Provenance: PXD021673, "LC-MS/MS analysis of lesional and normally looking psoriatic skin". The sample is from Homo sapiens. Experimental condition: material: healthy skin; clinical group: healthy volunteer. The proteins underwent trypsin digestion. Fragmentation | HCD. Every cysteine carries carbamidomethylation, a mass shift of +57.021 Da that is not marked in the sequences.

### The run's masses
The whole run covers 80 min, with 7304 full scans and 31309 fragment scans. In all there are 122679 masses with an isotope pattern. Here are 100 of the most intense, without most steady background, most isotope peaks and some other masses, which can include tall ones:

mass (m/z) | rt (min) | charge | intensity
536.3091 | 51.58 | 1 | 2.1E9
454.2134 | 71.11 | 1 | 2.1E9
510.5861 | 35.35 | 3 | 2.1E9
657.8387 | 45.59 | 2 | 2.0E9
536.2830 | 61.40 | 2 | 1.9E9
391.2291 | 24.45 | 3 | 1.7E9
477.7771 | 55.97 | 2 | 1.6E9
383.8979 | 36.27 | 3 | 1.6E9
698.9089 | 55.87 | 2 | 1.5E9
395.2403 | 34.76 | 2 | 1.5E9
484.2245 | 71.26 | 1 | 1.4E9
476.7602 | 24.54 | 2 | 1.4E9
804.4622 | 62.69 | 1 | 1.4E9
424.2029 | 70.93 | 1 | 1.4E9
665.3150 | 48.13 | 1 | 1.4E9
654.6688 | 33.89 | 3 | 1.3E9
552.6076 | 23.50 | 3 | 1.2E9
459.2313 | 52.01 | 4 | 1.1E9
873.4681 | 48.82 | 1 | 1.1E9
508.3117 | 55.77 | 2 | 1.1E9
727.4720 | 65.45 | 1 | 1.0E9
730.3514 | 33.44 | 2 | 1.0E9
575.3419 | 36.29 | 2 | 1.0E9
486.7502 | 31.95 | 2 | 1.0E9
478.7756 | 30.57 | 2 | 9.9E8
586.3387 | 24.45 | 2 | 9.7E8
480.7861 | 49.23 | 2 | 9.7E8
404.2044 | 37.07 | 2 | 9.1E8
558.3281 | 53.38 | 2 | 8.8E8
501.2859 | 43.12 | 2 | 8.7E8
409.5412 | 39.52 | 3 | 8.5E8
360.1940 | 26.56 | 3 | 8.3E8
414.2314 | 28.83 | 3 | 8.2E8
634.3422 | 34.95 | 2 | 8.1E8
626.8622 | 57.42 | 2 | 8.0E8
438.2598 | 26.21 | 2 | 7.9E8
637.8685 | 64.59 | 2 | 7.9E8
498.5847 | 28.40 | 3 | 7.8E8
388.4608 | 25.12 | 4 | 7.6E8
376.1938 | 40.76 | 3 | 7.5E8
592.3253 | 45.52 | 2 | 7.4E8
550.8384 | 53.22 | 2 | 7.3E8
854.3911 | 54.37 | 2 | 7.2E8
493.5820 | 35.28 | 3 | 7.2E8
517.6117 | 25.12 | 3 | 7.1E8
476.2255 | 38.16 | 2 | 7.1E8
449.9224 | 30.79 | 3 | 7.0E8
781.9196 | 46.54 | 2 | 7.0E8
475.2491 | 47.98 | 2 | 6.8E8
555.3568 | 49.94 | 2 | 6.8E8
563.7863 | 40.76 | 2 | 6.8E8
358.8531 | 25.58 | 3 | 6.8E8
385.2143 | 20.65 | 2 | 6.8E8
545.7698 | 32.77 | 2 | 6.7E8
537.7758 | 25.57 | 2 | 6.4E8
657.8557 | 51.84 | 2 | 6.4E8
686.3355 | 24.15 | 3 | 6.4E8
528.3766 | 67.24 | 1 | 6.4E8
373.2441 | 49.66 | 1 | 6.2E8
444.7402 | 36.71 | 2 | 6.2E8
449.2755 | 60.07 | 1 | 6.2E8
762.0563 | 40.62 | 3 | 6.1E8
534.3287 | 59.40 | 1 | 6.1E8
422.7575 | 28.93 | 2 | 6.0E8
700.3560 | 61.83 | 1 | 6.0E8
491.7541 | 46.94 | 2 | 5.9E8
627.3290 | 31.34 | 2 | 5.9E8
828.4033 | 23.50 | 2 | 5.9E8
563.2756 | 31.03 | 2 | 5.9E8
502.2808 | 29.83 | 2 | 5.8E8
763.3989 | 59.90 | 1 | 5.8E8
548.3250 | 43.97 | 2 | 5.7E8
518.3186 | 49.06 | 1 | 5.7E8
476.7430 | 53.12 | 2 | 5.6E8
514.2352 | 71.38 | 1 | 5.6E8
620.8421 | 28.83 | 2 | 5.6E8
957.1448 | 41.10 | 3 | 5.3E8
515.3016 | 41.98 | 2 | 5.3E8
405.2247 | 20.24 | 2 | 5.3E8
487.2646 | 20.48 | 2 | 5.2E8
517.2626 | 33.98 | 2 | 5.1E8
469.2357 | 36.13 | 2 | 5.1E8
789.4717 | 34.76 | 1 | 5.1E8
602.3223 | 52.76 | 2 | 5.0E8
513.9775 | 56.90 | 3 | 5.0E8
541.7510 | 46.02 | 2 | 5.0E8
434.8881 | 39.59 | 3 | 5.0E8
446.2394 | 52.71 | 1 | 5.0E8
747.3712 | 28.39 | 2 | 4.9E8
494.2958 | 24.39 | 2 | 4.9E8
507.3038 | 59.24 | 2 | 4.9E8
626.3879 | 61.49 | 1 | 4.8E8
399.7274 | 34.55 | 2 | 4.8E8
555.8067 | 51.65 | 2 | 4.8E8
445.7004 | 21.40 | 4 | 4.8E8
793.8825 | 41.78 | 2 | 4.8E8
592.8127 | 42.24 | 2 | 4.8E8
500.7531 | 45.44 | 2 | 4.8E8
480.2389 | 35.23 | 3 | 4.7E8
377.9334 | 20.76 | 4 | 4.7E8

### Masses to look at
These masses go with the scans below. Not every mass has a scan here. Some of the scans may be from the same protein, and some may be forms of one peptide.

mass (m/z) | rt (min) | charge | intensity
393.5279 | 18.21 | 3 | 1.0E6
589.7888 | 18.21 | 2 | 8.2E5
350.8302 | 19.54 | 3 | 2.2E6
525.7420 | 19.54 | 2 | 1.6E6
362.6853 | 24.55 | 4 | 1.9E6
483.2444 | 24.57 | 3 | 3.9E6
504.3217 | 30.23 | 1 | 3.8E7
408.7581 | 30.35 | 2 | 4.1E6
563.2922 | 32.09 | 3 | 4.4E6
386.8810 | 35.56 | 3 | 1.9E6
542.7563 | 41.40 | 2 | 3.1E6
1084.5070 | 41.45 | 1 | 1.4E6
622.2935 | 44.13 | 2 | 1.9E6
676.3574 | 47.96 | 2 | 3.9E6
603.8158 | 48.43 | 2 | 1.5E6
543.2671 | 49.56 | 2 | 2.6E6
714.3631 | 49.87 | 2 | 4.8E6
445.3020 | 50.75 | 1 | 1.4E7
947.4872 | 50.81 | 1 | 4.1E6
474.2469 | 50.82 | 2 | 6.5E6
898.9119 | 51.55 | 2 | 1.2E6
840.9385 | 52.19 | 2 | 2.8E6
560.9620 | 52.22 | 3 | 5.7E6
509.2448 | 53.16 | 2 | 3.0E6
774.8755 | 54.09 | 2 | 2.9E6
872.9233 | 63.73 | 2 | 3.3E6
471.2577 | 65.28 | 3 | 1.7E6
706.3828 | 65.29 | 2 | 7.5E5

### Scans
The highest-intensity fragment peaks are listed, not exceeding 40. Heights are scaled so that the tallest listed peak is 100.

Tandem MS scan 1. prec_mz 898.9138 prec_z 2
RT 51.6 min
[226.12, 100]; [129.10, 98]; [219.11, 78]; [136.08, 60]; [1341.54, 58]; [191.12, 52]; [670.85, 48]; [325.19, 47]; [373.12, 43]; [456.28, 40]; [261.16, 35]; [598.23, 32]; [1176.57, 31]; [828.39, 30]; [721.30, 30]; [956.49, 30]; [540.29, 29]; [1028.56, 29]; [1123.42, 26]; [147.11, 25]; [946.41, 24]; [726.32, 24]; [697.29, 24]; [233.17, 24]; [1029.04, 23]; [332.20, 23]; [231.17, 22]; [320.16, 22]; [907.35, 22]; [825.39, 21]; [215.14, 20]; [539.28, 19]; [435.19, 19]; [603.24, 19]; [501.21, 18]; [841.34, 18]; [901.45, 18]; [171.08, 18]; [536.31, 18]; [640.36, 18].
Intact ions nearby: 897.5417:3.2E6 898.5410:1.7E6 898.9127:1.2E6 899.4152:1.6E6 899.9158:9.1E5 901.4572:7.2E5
Fragment annotation: {"Y immonium": 136.08, "a2": 191.12, "b2": 219.11, "y2": 231.17, "b3": 320.16, "int(PQV)": 325.19, "int(PCD)": 373.12, "b4": 435.19, "y4": 456.28, "int(KPCD)": 501.21, "int(PCDPQ)": 598.23, "b6-H2O": 603.24, "y7": 828.39, "b8": 841.34, "y8": 956.49, "y10": 1176.57, "b12": 1341.54}
Putative peptide: FATDGEGYKPCDPQVI
Match probability: 99%
Other possibilities: -
From: Spectrin beta chain, non-erythrocytic 1 (SPTBN1, Q01082)

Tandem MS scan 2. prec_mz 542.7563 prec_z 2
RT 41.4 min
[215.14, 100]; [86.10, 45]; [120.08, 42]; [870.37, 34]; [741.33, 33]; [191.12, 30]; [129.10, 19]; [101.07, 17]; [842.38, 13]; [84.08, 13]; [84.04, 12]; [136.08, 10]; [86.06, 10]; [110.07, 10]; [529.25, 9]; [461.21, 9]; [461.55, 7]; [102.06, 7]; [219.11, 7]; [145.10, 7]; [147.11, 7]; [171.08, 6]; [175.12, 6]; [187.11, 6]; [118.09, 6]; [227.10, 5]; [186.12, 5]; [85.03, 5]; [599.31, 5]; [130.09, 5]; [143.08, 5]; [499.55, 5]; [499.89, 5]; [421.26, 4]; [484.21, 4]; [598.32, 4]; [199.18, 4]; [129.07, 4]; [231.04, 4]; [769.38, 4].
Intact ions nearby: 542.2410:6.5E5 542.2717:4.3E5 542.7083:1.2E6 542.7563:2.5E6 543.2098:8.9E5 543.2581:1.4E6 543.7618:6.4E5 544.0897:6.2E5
Fragment annotation: {"E-H2O immonium": 84.04, "E immonium": 102.06, "y1": 118.09, "y2": 215.14, "b8 2+": 484.21, "b4": 529.25, "b6": 741.33, "a7": 842.38, "b7": 870.37}
Putative peptide: AWRDPDEPV
Match probability: 98%
Other possibilities: -
From: Aldo-keto reductase family 1 member A1 (AKR1A1, P14550)

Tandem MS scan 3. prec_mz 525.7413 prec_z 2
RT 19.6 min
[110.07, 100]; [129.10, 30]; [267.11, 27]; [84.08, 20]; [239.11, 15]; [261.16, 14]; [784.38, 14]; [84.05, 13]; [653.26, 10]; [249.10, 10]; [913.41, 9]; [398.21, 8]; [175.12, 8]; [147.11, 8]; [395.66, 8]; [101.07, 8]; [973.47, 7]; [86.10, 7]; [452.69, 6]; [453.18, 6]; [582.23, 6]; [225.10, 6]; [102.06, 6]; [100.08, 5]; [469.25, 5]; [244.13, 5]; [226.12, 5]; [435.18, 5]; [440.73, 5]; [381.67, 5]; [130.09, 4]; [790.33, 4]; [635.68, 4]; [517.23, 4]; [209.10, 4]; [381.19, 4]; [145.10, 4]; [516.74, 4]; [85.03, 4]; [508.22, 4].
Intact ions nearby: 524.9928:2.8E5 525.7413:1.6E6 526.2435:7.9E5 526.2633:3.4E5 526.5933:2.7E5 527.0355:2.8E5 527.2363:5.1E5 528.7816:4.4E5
Fragment annotation: {"E-H2O immonium": 84.05, "K-NH3 immonium": 84.08, "E immonium": 102.06, "H immonium": 110.07, "y1-H2O": 129.10, "y1-NH3": 130.09, "y1": 147.11, "int(AH)": 209.10, "a2": 239.11, "y2-NH3": 244.13, "b2-H2O": 249.10, "y2": 261.16, "b2": 267.11, "y3-NH3": 381.19, "b6 2+": 395.66, "y3": 398.21, "b3-H2O": 435.18, "b7 2+": 452.69, "b3": 453.18, "y4": 469.25, "precursor-H2O 2+": 516.74, "precursor-NH3 2+": 517.23, "b4": 582.23, "b5": 653.26, "y6": 784.38, "b6": 790.33, "y7": 913.41}
Putative peptide: HEWEAHNK
Match probability: 99%
Other possibilities: -
From: Spectrin beta chain, non-erythrocytic 1 (SPTBN1, Q01082)

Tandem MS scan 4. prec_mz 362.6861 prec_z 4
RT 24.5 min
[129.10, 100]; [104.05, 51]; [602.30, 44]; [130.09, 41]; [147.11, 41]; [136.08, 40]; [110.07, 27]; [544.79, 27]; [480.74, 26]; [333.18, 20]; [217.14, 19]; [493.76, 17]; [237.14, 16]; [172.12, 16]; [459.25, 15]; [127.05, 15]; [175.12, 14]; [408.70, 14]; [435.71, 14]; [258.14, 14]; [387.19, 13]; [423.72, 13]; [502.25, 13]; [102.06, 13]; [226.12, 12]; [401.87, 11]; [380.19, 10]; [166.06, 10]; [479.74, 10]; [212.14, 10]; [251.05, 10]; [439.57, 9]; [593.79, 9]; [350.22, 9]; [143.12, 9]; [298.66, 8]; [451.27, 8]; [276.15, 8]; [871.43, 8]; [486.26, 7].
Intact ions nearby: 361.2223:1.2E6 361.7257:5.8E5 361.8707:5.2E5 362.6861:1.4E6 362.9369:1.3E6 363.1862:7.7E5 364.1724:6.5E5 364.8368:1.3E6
Fragment annotation: {"E immonium": 102.06, "M immonium": 104.05, "y1-H2O": 129.10, "y1-NH3": 130.09, "y1": 147.11, "a2": 217.14, "y2-H2O": 258.14, "y2": 276.15, "y3": 333.18, "y10 3+": 401.87, "y7 2+": 423.72, "y11 3+": 439.57, "y8 2+": 480.74, "y9 2+": 544.79, "y10-NH3 2+": 593.79, "b5": 602.30}
Putative peptide: MIDKNLREDGEK
Match probability: 99%
Other possibilities: -
From: Guanine nucleotide-binding protein G(i) subunit alpha-2 (GNAI2, P04899)

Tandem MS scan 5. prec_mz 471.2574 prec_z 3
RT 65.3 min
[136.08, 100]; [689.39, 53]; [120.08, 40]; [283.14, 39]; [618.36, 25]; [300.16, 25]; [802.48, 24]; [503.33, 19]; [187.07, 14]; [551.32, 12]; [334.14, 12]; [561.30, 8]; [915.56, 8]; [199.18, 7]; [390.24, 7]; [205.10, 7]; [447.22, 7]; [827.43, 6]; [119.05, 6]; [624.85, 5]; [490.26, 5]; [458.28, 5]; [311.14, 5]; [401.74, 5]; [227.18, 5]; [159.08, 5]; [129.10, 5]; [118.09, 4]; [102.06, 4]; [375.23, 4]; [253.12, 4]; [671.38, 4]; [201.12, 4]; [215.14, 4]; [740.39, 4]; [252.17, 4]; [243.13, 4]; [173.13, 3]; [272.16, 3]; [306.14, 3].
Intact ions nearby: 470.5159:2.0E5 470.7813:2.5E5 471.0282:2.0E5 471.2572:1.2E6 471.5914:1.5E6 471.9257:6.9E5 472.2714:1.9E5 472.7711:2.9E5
Fragment annotation: {"E immonium": 102.06, "F immonium": 120.08, "y1-H2O": 129.10, "Y immonium": 136.08, "int(GE-CO)": 159.08, "int(LS-CO)": 173.13, "int(GE)": 187.07, "int(LL-CO)": 199.18, "int(LS)": 201.12, "int(FG)": 205.10, "int(EL-CO)": 215.14, "int(LL)": 227.18, "int(EL)": 243.13, "y4 2+": 252.17, "a2": 283.14, "int(GEL)": 300.16, "b2": 311.14, "int(FGE)": 334.14, "y3": 390.24, "y7 2+": 401.74, "int(FGEL)": 447.22, "y8 2+": 458.28, "y4": 503.33, "y10 2+": 551.32, "y5": 618.36, "y11 2+": 624.85, "y6-H2O": 671.38, "y6": 689.39, "y7": 802.48, "y8": 915.56}
Putative peptide: YFGELLADLSRK
Match probability: 99%
Other possibilities: -
From: Protein POF1B (POF1B, Q8WVV4)

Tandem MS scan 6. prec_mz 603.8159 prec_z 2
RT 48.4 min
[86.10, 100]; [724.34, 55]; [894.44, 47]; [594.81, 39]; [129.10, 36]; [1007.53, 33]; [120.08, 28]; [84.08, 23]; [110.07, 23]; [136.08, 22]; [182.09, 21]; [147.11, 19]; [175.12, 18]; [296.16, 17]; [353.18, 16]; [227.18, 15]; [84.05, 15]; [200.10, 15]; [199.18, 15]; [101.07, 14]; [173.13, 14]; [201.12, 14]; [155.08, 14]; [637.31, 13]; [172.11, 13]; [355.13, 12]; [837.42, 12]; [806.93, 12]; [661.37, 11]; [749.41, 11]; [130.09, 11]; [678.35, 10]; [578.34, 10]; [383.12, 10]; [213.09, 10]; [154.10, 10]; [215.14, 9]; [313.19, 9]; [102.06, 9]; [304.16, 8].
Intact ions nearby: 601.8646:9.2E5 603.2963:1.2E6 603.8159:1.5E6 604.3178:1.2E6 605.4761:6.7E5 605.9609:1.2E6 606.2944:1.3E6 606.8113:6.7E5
Fragment annotation: {"Q-NH3 immonium": 84.05, "L/I immonium": 86.10, "a1": 101.07, "F immonium": 120.08, "a2": 172.11, "int(LS-CO)": 173.13, "y1": 175.12, "b2-H2O": 182.09, "b2": 200.10, "int(LS)": 201.12, "b3-NH3": 296.16, "b3": 313.19, "b4-NH3": 353.18, "precursor-H2O 2+": 594.81, "y5": 637.31, "y6": 724.34, "y7": 837.42, "y8": 894.44, "y9": 1007.53}
Putative peptide: QALGLSNFNSR
Match probability: 99%
Other possibilities: -
From: Aldo-keto reductase family 1 member A1 (AKR1A1, P14550)

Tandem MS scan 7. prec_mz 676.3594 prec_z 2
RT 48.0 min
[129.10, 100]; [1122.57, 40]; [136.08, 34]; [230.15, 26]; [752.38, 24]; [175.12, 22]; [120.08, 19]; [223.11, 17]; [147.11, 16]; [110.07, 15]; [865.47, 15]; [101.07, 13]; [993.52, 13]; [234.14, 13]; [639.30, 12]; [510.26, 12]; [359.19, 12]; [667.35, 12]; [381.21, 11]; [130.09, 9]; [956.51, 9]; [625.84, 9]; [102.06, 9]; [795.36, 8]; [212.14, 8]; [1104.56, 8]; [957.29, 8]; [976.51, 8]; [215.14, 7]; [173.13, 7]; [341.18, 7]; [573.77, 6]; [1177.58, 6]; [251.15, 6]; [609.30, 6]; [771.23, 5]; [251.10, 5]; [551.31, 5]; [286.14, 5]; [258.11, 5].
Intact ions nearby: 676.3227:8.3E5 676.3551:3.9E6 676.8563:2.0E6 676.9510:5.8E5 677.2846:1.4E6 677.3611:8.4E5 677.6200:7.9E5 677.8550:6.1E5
Fragment annotation: {"Q immonium": 101.07, "E immonium": 102.06, "F immonium": 120.08, "y1-H2O": 129.10, "y1-NH3": 130.09, "y1": 147.11, "b2-H2O": 212.14, "b2": 230.15, "y2": 234.14, "int(EQ)": 258.11, "b3-H2O": 341.18, "b3": 359.19, "y3": 381.21, "y4": 510.26, "y10 2+": 625.84, "y5": 639.30, "precursor-H2O 2+": 667.35, "y6": 752.38, "y7": 865.47, "y8-NH3": 976.51, "y8": 993.52, "y9-H2O": 1104.56, "y9": 1122.57}
Putative peptide: TKEQILEEFSK
Match probability: 99%
Other possibilities: -
From: Heterogeneous nuclear ribonucleoprotein Q (SYNCRIP, O60506)

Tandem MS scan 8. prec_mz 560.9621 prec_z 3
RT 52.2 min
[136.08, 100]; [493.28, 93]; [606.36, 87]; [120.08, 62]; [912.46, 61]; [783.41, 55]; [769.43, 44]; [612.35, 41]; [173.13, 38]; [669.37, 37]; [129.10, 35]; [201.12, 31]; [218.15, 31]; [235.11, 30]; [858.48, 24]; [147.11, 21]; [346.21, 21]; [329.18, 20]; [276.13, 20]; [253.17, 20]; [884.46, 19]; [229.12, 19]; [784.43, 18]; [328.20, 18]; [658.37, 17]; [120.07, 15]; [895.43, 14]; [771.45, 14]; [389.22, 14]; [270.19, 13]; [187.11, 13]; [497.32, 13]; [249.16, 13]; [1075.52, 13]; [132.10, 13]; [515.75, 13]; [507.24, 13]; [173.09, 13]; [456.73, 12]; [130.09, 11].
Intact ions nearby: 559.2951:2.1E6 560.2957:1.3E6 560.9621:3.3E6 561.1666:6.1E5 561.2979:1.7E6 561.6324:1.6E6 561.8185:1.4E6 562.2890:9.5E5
Fragment annotation: {"F immonium": 120.08, "y1-H2O": 129.10, "y1-NH3": 130.09, "Y immonium": 136.08, "y1": 147.11, "y2-NH3": 201.12, "y2": 218.15, "b2-NH3": 253.17, "b2": 270.19, "int(FQ)": 276.13, "y3-H2O": 328.20, "y3-NH3": 329.18, "y3": 346.21, "int(LFQ)": 389.22, "b8 2+": 456.73, "y4": 493.28, "b4": 497.32, "y5": 606.36, "b5": 612.35, "b6": 669.37, "y6": 769.43, "b7": 783.41, "a8": 884.46, "b8-NH3": 895.43, "b8": 912.46, "b9": 1075.52}
Putative peptide: LRLNDGNEYLFQAK
Match probability: 99%
Other possibilities: -
From: Spectrin beta chain, non-erythrocytic 1 (SPTBN1, Q01082)

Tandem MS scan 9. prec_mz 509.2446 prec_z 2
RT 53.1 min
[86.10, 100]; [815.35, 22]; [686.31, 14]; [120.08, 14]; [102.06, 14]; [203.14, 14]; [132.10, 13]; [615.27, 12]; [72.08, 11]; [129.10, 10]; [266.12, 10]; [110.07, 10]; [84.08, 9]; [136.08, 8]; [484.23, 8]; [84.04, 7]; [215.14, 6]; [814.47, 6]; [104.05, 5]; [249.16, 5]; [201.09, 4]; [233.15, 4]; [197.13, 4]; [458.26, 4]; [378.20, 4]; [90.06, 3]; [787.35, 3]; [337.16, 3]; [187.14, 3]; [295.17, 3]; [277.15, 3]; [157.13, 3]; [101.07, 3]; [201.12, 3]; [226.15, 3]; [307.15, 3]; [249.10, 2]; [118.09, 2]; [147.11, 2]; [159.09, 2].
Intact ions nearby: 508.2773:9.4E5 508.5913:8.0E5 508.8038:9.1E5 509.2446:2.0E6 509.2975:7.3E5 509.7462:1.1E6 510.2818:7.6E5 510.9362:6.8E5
Fragment annotation: {"E-H2O immonium": 84.04, "L/I immonium": 86.10, "y1": 90.06, "Q immonium": 101.07, "E immonium": 102.06, "M immonium": 104.05, "H immonium": 110.07, "F immonium": 120.08, "int(AE)": 201.09, "y2": 203.14, "b2-NH3": 249.10, "b2": 266.12, "b3": 337.16, "b4": 484.23, "b5": 615.27, "b6": 686.31, "a7": 787.35, "b7": 815.35}
Putative peptide: HQAFMAELA
Match probability: 99%
Other possibilities: -
From: Spectrin beta chain, non-erythrocytic 1 (SPTBN1, Q01082) (or a close relative)

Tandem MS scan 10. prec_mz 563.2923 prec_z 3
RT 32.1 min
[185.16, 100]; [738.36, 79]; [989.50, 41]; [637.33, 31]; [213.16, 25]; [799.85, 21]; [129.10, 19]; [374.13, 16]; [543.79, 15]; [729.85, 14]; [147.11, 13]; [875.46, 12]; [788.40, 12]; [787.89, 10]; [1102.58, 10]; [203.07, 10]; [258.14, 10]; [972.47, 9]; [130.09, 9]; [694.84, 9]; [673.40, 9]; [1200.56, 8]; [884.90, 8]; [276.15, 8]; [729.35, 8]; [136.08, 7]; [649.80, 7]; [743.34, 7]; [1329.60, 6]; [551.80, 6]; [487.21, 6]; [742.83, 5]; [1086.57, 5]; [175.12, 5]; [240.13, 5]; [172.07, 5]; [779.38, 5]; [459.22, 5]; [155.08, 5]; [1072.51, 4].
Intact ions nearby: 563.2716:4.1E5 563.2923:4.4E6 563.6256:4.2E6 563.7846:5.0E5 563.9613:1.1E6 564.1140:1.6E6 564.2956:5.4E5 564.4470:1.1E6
Fragment annotation: {"y1-H2O": 129.10, "y1-NH3": 130.09, "y1": 147.11, "int(GN)": 172.07, "a2": 185.16, "int(SD)": 203.07, "b2": 213.16, "y2-H2O": 258.14, "y2": 276.15, "int(SDGN)": 374.13, "y9 2+": 551.80, "y11 2+": 637.33, "y5": 673.40, "y12 2+": 694.84, "y13-H2O 2+": 729.35, "y13-NH3 2+": 729.85, "y13 2+": 738.36, "y14-NH3 2+": 779.38, "y14 2+": 787.89, "y14 2+ isotope": 788.40, "y7": 875.46, "y8-NH3": 972.47, "y8": 989.50, "y9": 1102.58}
Putative peptide: LVSDGNINSDRIQEK
Match probability: 99%
Other possibilities: -
From: Spectrin beta chain, non-erythrocytic 1 (SPTBN1, Q01082)

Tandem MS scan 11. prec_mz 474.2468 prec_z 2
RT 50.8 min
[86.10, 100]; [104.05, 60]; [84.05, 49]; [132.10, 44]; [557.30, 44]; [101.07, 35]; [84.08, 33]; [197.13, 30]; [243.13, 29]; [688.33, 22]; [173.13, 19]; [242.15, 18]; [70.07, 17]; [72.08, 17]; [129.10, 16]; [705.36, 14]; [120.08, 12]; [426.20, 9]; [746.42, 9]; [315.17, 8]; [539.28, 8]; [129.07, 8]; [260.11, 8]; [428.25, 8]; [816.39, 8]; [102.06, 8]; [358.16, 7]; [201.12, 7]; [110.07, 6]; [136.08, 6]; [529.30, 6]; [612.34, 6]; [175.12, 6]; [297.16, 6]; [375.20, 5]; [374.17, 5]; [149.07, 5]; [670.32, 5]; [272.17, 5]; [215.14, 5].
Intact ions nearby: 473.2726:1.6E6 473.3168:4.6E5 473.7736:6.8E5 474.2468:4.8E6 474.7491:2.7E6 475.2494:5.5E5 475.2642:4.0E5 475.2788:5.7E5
Fragment annotation: {"E-H2O immonium": 84.05, "K-NH3 immonium": 84.08, "L/I immonium": 86.10, "Q immonium": 101.07, "E immonium": 102.06, "M immonium": 104.05, "y1": 132.10, "a2": 215.14, "y2-H2O": 242.15, "b2": 243.13, "int(MQ)": 260.11, "int(KEG-H2O)": 297.16, "int(KEG)": 315.17, "y3-NH3": 374.17, "a5": 529.30, "b5-H2O": 539.28, "b5": 557.30, "b6-H2O": 670.32, "b6": 688.33, "y6": 705.36, "b7": 816.39}
Putative peptide: IEKEGMQL
Match probability: 95%
Other possibilities: -
From: Spectrin beta chain, non-erythrocytic 1 (SPTBN1, Q01082) (or a close relative)

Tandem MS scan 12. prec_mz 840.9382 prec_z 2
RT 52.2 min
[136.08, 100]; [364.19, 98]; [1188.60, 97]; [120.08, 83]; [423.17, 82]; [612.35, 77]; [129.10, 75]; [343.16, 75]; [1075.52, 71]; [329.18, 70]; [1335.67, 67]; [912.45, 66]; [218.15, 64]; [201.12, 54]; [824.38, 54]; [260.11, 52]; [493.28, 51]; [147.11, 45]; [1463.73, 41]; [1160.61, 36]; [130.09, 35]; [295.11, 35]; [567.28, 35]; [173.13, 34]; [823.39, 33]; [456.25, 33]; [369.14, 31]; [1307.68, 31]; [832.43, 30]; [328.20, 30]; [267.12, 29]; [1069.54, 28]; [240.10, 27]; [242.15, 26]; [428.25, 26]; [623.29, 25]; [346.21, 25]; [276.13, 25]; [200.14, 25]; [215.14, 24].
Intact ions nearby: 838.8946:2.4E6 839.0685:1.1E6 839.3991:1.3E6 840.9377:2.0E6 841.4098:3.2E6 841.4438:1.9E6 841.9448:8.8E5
Same neutral mass as scan 8, in a different charge state and at about the same time. The peaks in common include scan 8's b5, b8, b9, y1, y2, y3 and y4.
Fragment annotation: {"F immonium": 120.08, "y1-H2O": 129.10, "y1-NH3": 130.09, "Y immonium": 136.08, "y1": 147.11, "y2-H2O": 200.14, "y2-NH3": 201.12, "y2": 218.15, "int(FQ)": 276.13, "y3-H2O": 328.20, "y3-NH3": 329.18, "int(LND)": 343.16, "y3": 346.21, "y4": 493.28, "b5": 612.35, "precursor-NH3 2+": 832.43, "b8": 912.45, "y9": 1069.54, "b9": 1075.52, "a10": 1160.61, "b10": 1188.60, "a11": 1307.68, "b11": 1335.67, "b12": 1463.73}
Putative peptide: LRLNDGNEYLFQAK
Match probability: 99%
Other possibilities: -
From: Spectrin beta chain, non-erythrocytic 1 (SPTBN1, Q01082)

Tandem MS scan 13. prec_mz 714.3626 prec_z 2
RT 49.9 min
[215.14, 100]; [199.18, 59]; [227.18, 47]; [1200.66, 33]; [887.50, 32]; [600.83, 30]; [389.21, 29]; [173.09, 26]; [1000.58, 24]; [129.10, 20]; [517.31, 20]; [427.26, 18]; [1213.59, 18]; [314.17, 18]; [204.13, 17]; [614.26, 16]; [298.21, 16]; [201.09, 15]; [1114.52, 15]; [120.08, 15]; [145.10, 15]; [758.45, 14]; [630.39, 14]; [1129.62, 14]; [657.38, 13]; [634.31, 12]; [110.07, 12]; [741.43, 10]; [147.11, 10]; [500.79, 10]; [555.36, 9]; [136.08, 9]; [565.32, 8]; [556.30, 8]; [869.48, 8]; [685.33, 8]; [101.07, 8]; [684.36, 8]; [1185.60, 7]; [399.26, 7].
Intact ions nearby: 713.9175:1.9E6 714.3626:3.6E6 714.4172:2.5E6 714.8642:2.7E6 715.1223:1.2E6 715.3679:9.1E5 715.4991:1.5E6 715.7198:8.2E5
Fragment annotation: {"H immonium": 110.07, "Y immonium": 136.08, "a2": 145.10, "b2": 173.09, "y2": 215.14, "int(PYHSE)": 614.26, "b11": 1114.52, "a12": 1185.60, "b12": 1213.59}
Putative peptide: TAASGIPYHSEVPV
Match probability: 55%
Other possibilities: -
From: Spectrin beta chain, non-erythrocytic 1 (SPTBN1, Q01082), if the peptide is right

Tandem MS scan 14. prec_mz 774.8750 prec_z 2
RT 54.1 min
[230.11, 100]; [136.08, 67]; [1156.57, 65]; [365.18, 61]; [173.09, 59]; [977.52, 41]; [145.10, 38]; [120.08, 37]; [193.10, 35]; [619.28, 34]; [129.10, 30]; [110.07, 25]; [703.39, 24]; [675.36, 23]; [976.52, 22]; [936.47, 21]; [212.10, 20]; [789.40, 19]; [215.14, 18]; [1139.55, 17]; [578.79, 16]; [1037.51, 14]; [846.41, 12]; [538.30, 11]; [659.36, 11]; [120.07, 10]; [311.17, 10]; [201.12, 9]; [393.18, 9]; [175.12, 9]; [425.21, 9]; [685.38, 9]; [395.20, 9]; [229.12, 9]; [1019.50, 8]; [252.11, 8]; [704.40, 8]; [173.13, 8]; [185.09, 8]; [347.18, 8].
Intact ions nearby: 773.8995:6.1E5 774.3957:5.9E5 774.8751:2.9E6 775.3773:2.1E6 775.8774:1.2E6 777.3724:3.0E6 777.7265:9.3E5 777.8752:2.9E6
Fragment annotation: {"H immonium": 110.07, "y1": 120.07, "F immonium": 120.08, "Y immonium": 136.08, "a2": 145.10, "b2": 173.09, "b3-H2O": 212.10, "b3": 230.11, "int(HN)": 252.11, "int(PNV)": 311.17, "a4": 365.18, "b4": 393.18, "int(PNVN)": 425.21, "int(PNVNI)": 538.30, "y10 2+": 578.79, "y5": 619.28, "int(PNVNIH)": 675.36, "y7": 846.41, "y10-NH3": 1139.55, "y10": 1156.57}
Putative peptide: TAGYPNVNIHNFTT
Match probability: 85%
Other possibilities: -
From: Spectrin beta chain, non-erythrocytic 1 (SPTBN1, Q01082)

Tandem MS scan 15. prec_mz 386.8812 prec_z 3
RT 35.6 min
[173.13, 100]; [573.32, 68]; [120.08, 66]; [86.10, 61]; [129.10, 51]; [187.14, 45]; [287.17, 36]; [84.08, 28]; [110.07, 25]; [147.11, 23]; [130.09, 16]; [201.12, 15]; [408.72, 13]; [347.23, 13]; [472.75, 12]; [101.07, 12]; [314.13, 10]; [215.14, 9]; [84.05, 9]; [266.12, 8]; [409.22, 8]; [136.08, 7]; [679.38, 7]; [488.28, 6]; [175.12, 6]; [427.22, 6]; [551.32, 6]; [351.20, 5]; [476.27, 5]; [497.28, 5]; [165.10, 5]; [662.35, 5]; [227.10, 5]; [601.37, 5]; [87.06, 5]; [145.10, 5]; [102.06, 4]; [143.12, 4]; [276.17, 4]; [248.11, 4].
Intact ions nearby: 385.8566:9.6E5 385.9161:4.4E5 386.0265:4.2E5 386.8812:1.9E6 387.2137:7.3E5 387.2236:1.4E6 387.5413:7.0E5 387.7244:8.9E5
Fragment annotation: {"Q-NH3 immonium": 84.05, "K-NH3 immonium": 84.08, "L/I immonium": 86.10, "Q immonium": 101.07, "H immonium": 110.07, "F immonium": 120.08, "y1-H2O": 129.10, "y1-NH3": 130.09, "y1": 147.11, "int(SI-CO)": 173.13, "a2": 187.14, "int(SI)": 201.12, "b2": 215.14, "int(HQ)": 266.12, "y2-H2O": 276.17, "y3": 351.20, "y7 2+": 408.72, "y9 2+": 472.75, "y5": 551.32, "y6-NH3": 662.35, "y6": 679.38}
Putative peptide: TLGAHQSIGFK
Match probability: 99%
Other possibilities: -
From: Very long-chain specific acyl-CoA dehydrogenase, mitochondrial (ACADVL, P49748)

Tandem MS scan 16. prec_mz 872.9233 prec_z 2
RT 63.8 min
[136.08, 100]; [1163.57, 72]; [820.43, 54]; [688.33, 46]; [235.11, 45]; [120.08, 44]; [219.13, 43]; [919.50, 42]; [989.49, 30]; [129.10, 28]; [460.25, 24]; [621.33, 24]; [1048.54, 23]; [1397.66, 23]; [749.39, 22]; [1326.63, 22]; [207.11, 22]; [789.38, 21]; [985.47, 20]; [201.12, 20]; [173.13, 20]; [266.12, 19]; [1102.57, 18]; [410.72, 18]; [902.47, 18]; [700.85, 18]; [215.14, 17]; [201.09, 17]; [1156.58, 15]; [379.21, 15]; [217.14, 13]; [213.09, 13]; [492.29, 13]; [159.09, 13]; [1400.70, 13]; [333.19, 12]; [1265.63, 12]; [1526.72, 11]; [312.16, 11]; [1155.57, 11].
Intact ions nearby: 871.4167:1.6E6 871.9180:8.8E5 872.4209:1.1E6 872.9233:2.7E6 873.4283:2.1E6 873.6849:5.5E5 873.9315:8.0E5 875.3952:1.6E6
Fragment annotation: {"Y immonium": 136.08, "int(AE)": 201.09, "y2-H2O": 201.12, "int(YA-CO)": 207.11, "y2": 219.13, "int(YA)": 235.11, "b2": 266.12, "b3": 379.21, "b7 2+": 410.72, "b8 2+": 460.25, "b4": 492.29, "b5": 621.33, "b6": 749.39, "b7": 820.43, "b8-NH3": 902.47, "b8": 919.50, "b9": 1048.54, "b10": 1163.57, "b11": 1326.63, "b12": 1397.66, "b13": 1526.72}
Putative peptide: HQILEQAVEDYAETV
Match probability: 99%
Other possibilities: -
From: Spectrin beta chain, non-erythrocytic 1 (SPTBN1, Q01082)

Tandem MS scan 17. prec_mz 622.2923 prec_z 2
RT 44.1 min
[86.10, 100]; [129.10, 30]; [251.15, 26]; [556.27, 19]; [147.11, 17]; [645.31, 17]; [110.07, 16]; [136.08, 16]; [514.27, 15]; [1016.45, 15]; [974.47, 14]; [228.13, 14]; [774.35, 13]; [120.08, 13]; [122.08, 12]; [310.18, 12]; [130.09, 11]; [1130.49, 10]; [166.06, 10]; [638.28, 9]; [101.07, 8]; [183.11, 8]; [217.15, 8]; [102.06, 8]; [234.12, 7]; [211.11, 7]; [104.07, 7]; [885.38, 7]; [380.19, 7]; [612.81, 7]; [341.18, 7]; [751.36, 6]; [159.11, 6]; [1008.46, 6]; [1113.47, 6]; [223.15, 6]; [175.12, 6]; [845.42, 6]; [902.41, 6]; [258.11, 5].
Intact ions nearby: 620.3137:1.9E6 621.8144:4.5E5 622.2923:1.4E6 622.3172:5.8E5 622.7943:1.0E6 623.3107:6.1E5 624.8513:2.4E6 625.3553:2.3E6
Fragment annotation: {"L/I immonium": 86.10, "Q immonium": 101.07, "E immonium": 102.06, "F immonium": 120.08, "y1-H2O": 129.10, "y1-NH3": 130.09, "Y immonium": 136.08, "y1": 147.11, "b2-NH3": 211.11, "b2": 228.13, "int(QE)": 258.11, "y2": 310.18, "y4": 514.27, "y5": 645.31, "y6": 774.35, "y7-NH3": 885.38, "y7": 902.41, "y8": 1016.45, "y9-NH3": 1113.47, "y9": 1130.49}
Putative peptide: INNQEMGFYK
Match probability: 99%
Other possibilities: -
From: Spectrin beta chain, non-erythrocytic 1 (SPTBN1, Q01082)

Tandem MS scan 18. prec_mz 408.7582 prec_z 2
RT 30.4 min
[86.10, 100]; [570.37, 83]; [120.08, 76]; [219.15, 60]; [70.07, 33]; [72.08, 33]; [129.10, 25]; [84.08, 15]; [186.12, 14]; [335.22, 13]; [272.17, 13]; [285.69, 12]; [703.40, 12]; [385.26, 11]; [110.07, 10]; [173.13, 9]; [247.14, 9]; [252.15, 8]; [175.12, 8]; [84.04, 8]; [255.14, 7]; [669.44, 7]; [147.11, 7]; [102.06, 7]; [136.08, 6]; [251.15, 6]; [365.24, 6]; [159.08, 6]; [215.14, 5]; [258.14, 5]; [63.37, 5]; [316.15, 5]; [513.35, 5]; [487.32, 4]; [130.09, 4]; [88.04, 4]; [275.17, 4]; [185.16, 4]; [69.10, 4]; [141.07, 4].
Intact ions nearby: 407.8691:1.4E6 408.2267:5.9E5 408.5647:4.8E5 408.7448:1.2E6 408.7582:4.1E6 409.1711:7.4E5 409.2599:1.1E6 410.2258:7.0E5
Fragment annotation: {"P immonium": 70.07, "V immonium": 72.08, "K-NH3 immonium": 84.08, "L/I immonium": 86.10, "F immonium": 120.08, "y1": 175.12, "int(GK)": 186.12, "a2": 219.15, "b2": 247.14, "y2-NH3": 255.14, "y2": 272.17, "y5 2+": 285.69, "y6 2+": 335.22, "y3": 385.26, "y4": 513.35, "y5": 570.37, "y6": 669.44}
Putative peptide: FVGKIPR
Match probability: 99%
Other possibilities: -
From: Heterogeneous nuclear ribonucleoprotein Q (SYNCRIP, O60506) (or a close relative)

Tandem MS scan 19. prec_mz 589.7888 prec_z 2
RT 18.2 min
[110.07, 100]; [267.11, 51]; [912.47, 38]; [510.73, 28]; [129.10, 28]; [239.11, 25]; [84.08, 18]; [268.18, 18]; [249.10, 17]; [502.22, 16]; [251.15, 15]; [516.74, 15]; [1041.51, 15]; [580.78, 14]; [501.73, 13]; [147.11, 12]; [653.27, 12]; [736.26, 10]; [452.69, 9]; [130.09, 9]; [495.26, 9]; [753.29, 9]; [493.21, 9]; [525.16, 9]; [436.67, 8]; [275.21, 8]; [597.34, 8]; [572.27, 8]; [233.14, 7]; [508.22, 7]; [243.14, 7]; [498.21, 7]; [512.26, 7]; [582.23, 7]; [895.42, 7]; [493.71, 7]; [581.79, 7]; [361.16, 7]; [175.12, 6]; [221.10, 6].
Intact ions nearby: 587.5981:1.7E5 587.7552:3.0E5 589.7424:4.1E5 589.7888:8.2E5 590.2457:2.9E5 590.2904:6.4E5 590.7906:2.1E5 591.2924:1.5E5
Relative to scan 3, the neutral mass is about 128.10 Da heavier. The peaks in common include that scan's b2, b4, b5, b7 2+ and y1. Moved by the same mass: that scan's y4 to 597.34 (y5 here), y6 to 912.47 (y7 here), y7 to 1041.51 (y8 here).
Fragment annotation: {"K-NH3 immonium": 84.08, "H immonium": 110.07, "y1-H2O": 129.10, "y1-NH3": 130.09, "y1": 147.11, "a2": 239.11, "int(NK)": 243.14, "b2-H2O": 249.10, "b2": 267.11, "y2": 275.21, "b7 2+": 452.69, "b8-NH3 2+": 508.22, "b8 2+": 516.74, "precursor-H2O 2+": 580.78, "b4": 582.23, "y5": 597.34, "b5": 653.27, "y7": 912.47, "y8": 1041.51}
Putative peptide: HEWEAHNKK
Match probability: 99%
Other possibilities: -
From: Spectrin beta chain, non-erythrocytic 1 (SPTBN1, Q01082)

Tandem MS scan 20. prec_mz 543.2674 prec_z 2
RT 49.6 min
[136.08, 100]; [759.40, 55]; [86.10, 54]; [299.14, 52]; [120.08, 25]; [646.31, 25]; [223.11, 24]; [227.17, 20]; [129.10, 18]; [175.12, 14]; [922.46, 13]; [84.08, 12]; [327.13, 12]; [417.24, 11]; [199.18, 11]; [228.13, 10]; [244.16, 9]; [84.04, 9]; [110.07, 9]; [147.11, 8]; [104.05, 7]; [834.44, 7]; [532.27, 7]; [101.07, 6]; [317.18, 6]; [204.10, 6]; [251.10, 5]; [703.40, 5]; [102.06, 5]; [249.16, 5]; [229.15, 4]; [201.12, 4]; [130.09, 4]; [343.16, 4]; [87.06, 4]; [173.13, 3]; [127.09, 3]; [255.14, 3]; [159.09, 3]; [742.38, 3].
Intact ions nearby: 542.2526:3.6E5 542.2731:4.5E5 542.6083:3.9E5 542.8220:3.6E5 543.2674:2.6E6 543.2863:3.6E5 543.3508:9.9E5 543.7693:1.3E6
Fragment annotation: {"E-H2O immonium": 84.04, "L/I immonium": 86.10, "N immonium": 87.06, "E immonium": 102.06, "Y immonium": 136.08, "y1": 175.12, "int(LN)": 228.13, "a2": 299.14, "b2": 327.13, "int(LND)": 343.16, "y3": 417.24, "y4": 532.27, "y5": 646.31, "y6": 759.40, "y7": 922.46}
Putative peptide: YYLNDLER
Match probability: 99%
Other possibilities: -
From: Guanine nucleotide-binding protein G(i) subunit alpha-2 (GNAI2, P04899) (or a close relative)

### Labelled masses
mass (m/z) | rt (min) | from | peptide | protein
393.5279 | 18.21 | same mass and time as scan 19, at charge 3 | HEWEAHNKK | SPTBN1
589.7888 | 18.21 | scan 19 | HEWEAHNKK | SPTBN1
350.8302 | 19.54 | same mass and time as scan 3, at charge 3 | HEWEAHNK | SPTBN1
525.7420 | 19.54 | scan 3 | HEWEAHNK | SPTBN1
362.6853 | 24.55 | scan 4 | MIDKNLREDGEK | GNAI2
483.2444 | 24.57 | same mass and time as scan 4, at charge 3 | MIDKNLREDGEK | GNAI2
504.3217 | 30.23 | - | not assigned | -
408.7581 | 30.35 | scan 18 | FVGKIPR | SYNCRIP (or a close relative)
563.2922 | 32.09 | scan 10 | LVSDGNINSDRIQEK | SPTBN1
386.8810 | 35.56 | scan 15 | TLGAHQSIGFK | ACADVL
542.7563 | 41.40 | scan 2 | AWRDPDEPV | AKR1A1
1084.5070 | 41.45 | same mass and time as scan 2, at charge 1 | AWRDPDEPV | AKR1A1
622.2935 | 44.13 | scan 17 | INNQEMGFYK | SPTBN1
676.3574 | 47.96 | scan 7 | TKEQILEEFSK | SYNCRIP
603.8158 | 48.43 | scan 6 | QALGLSNFNSR | AKR1A1
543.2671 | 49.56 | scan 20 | YYLNDLER | GNAI2 (or a close relative)
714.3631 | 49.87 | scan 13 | TAASGIPYHSEVPV (uncertain) | SPTBN1, if the peptide is right
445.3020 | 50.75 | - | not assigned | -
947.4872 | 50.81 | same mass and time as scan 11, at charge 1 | IEKEGMQL | SPTBN1 (or a close relative)
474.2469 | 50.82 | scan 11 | IEKEGMQL | SPTBN1 (or a close relative)
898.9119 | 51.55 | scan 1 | FATDGEGYKPCDPQVI | SPTBN1
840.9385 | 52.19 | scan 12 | LRLNDGNEYLFQAK | SPTBN1
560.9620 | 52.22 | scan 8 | LRLNDGNEYLFQAK | SPTBN1
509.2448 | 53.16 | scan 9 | HQAFMAELA | SPTBN1 (or a close relative)
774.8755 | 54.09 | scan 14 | TAGYPNVNIHNFTT | SPTBN1
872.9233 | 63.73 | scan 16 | HQILEQAVEDYAETV | SPTBN1
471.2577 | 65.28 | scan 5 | YFGELLADLSRK | POF1B
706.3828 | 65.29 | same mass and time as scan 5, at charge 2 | YFGELLADLSRK | POF1B

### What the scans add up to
- Scans 1, 3, 8, 9, 10, 11, 12, 14, 16, 17 and 19: 10 peptides of Spectrin beta chain, non-erythrocytic 1 (SPTBN1, Q01082). These scans cover residues 187-200, 594-609, 1235-1249, 1316-1324, 1333-1340, 1634-1648, 2208-2216, 2229-2238 and 2277-2290 of its 2364 residues. 2 of the peptides could also come from a close relative. Scan 13 may belong here too.
- Scans 2 and 6: 2 peptides of Aldo-keto reductase family 1 member A1 (AKR1A1, P14550). These scans cover residues 157-167 and 219-227 of its 325 residues.
- Scans 4 and 20: 2 peptides of Guanine nucleotide-binding protein G(i) subunit alpha-2 (GNAI2, P04899). These scans cover residues 18-29 and 155-162 of its 355 residues. 1 of the peptides could also come from a close relative.
- Scans 7 and 18: 2 peptides of Heterogeneous nuclear ribonucleoprotein Q (SYNCRIP, O60506). These scans cover residues 165-171 and 255-265 of its 623 residues. 1 of the peptides could also come from a close relative.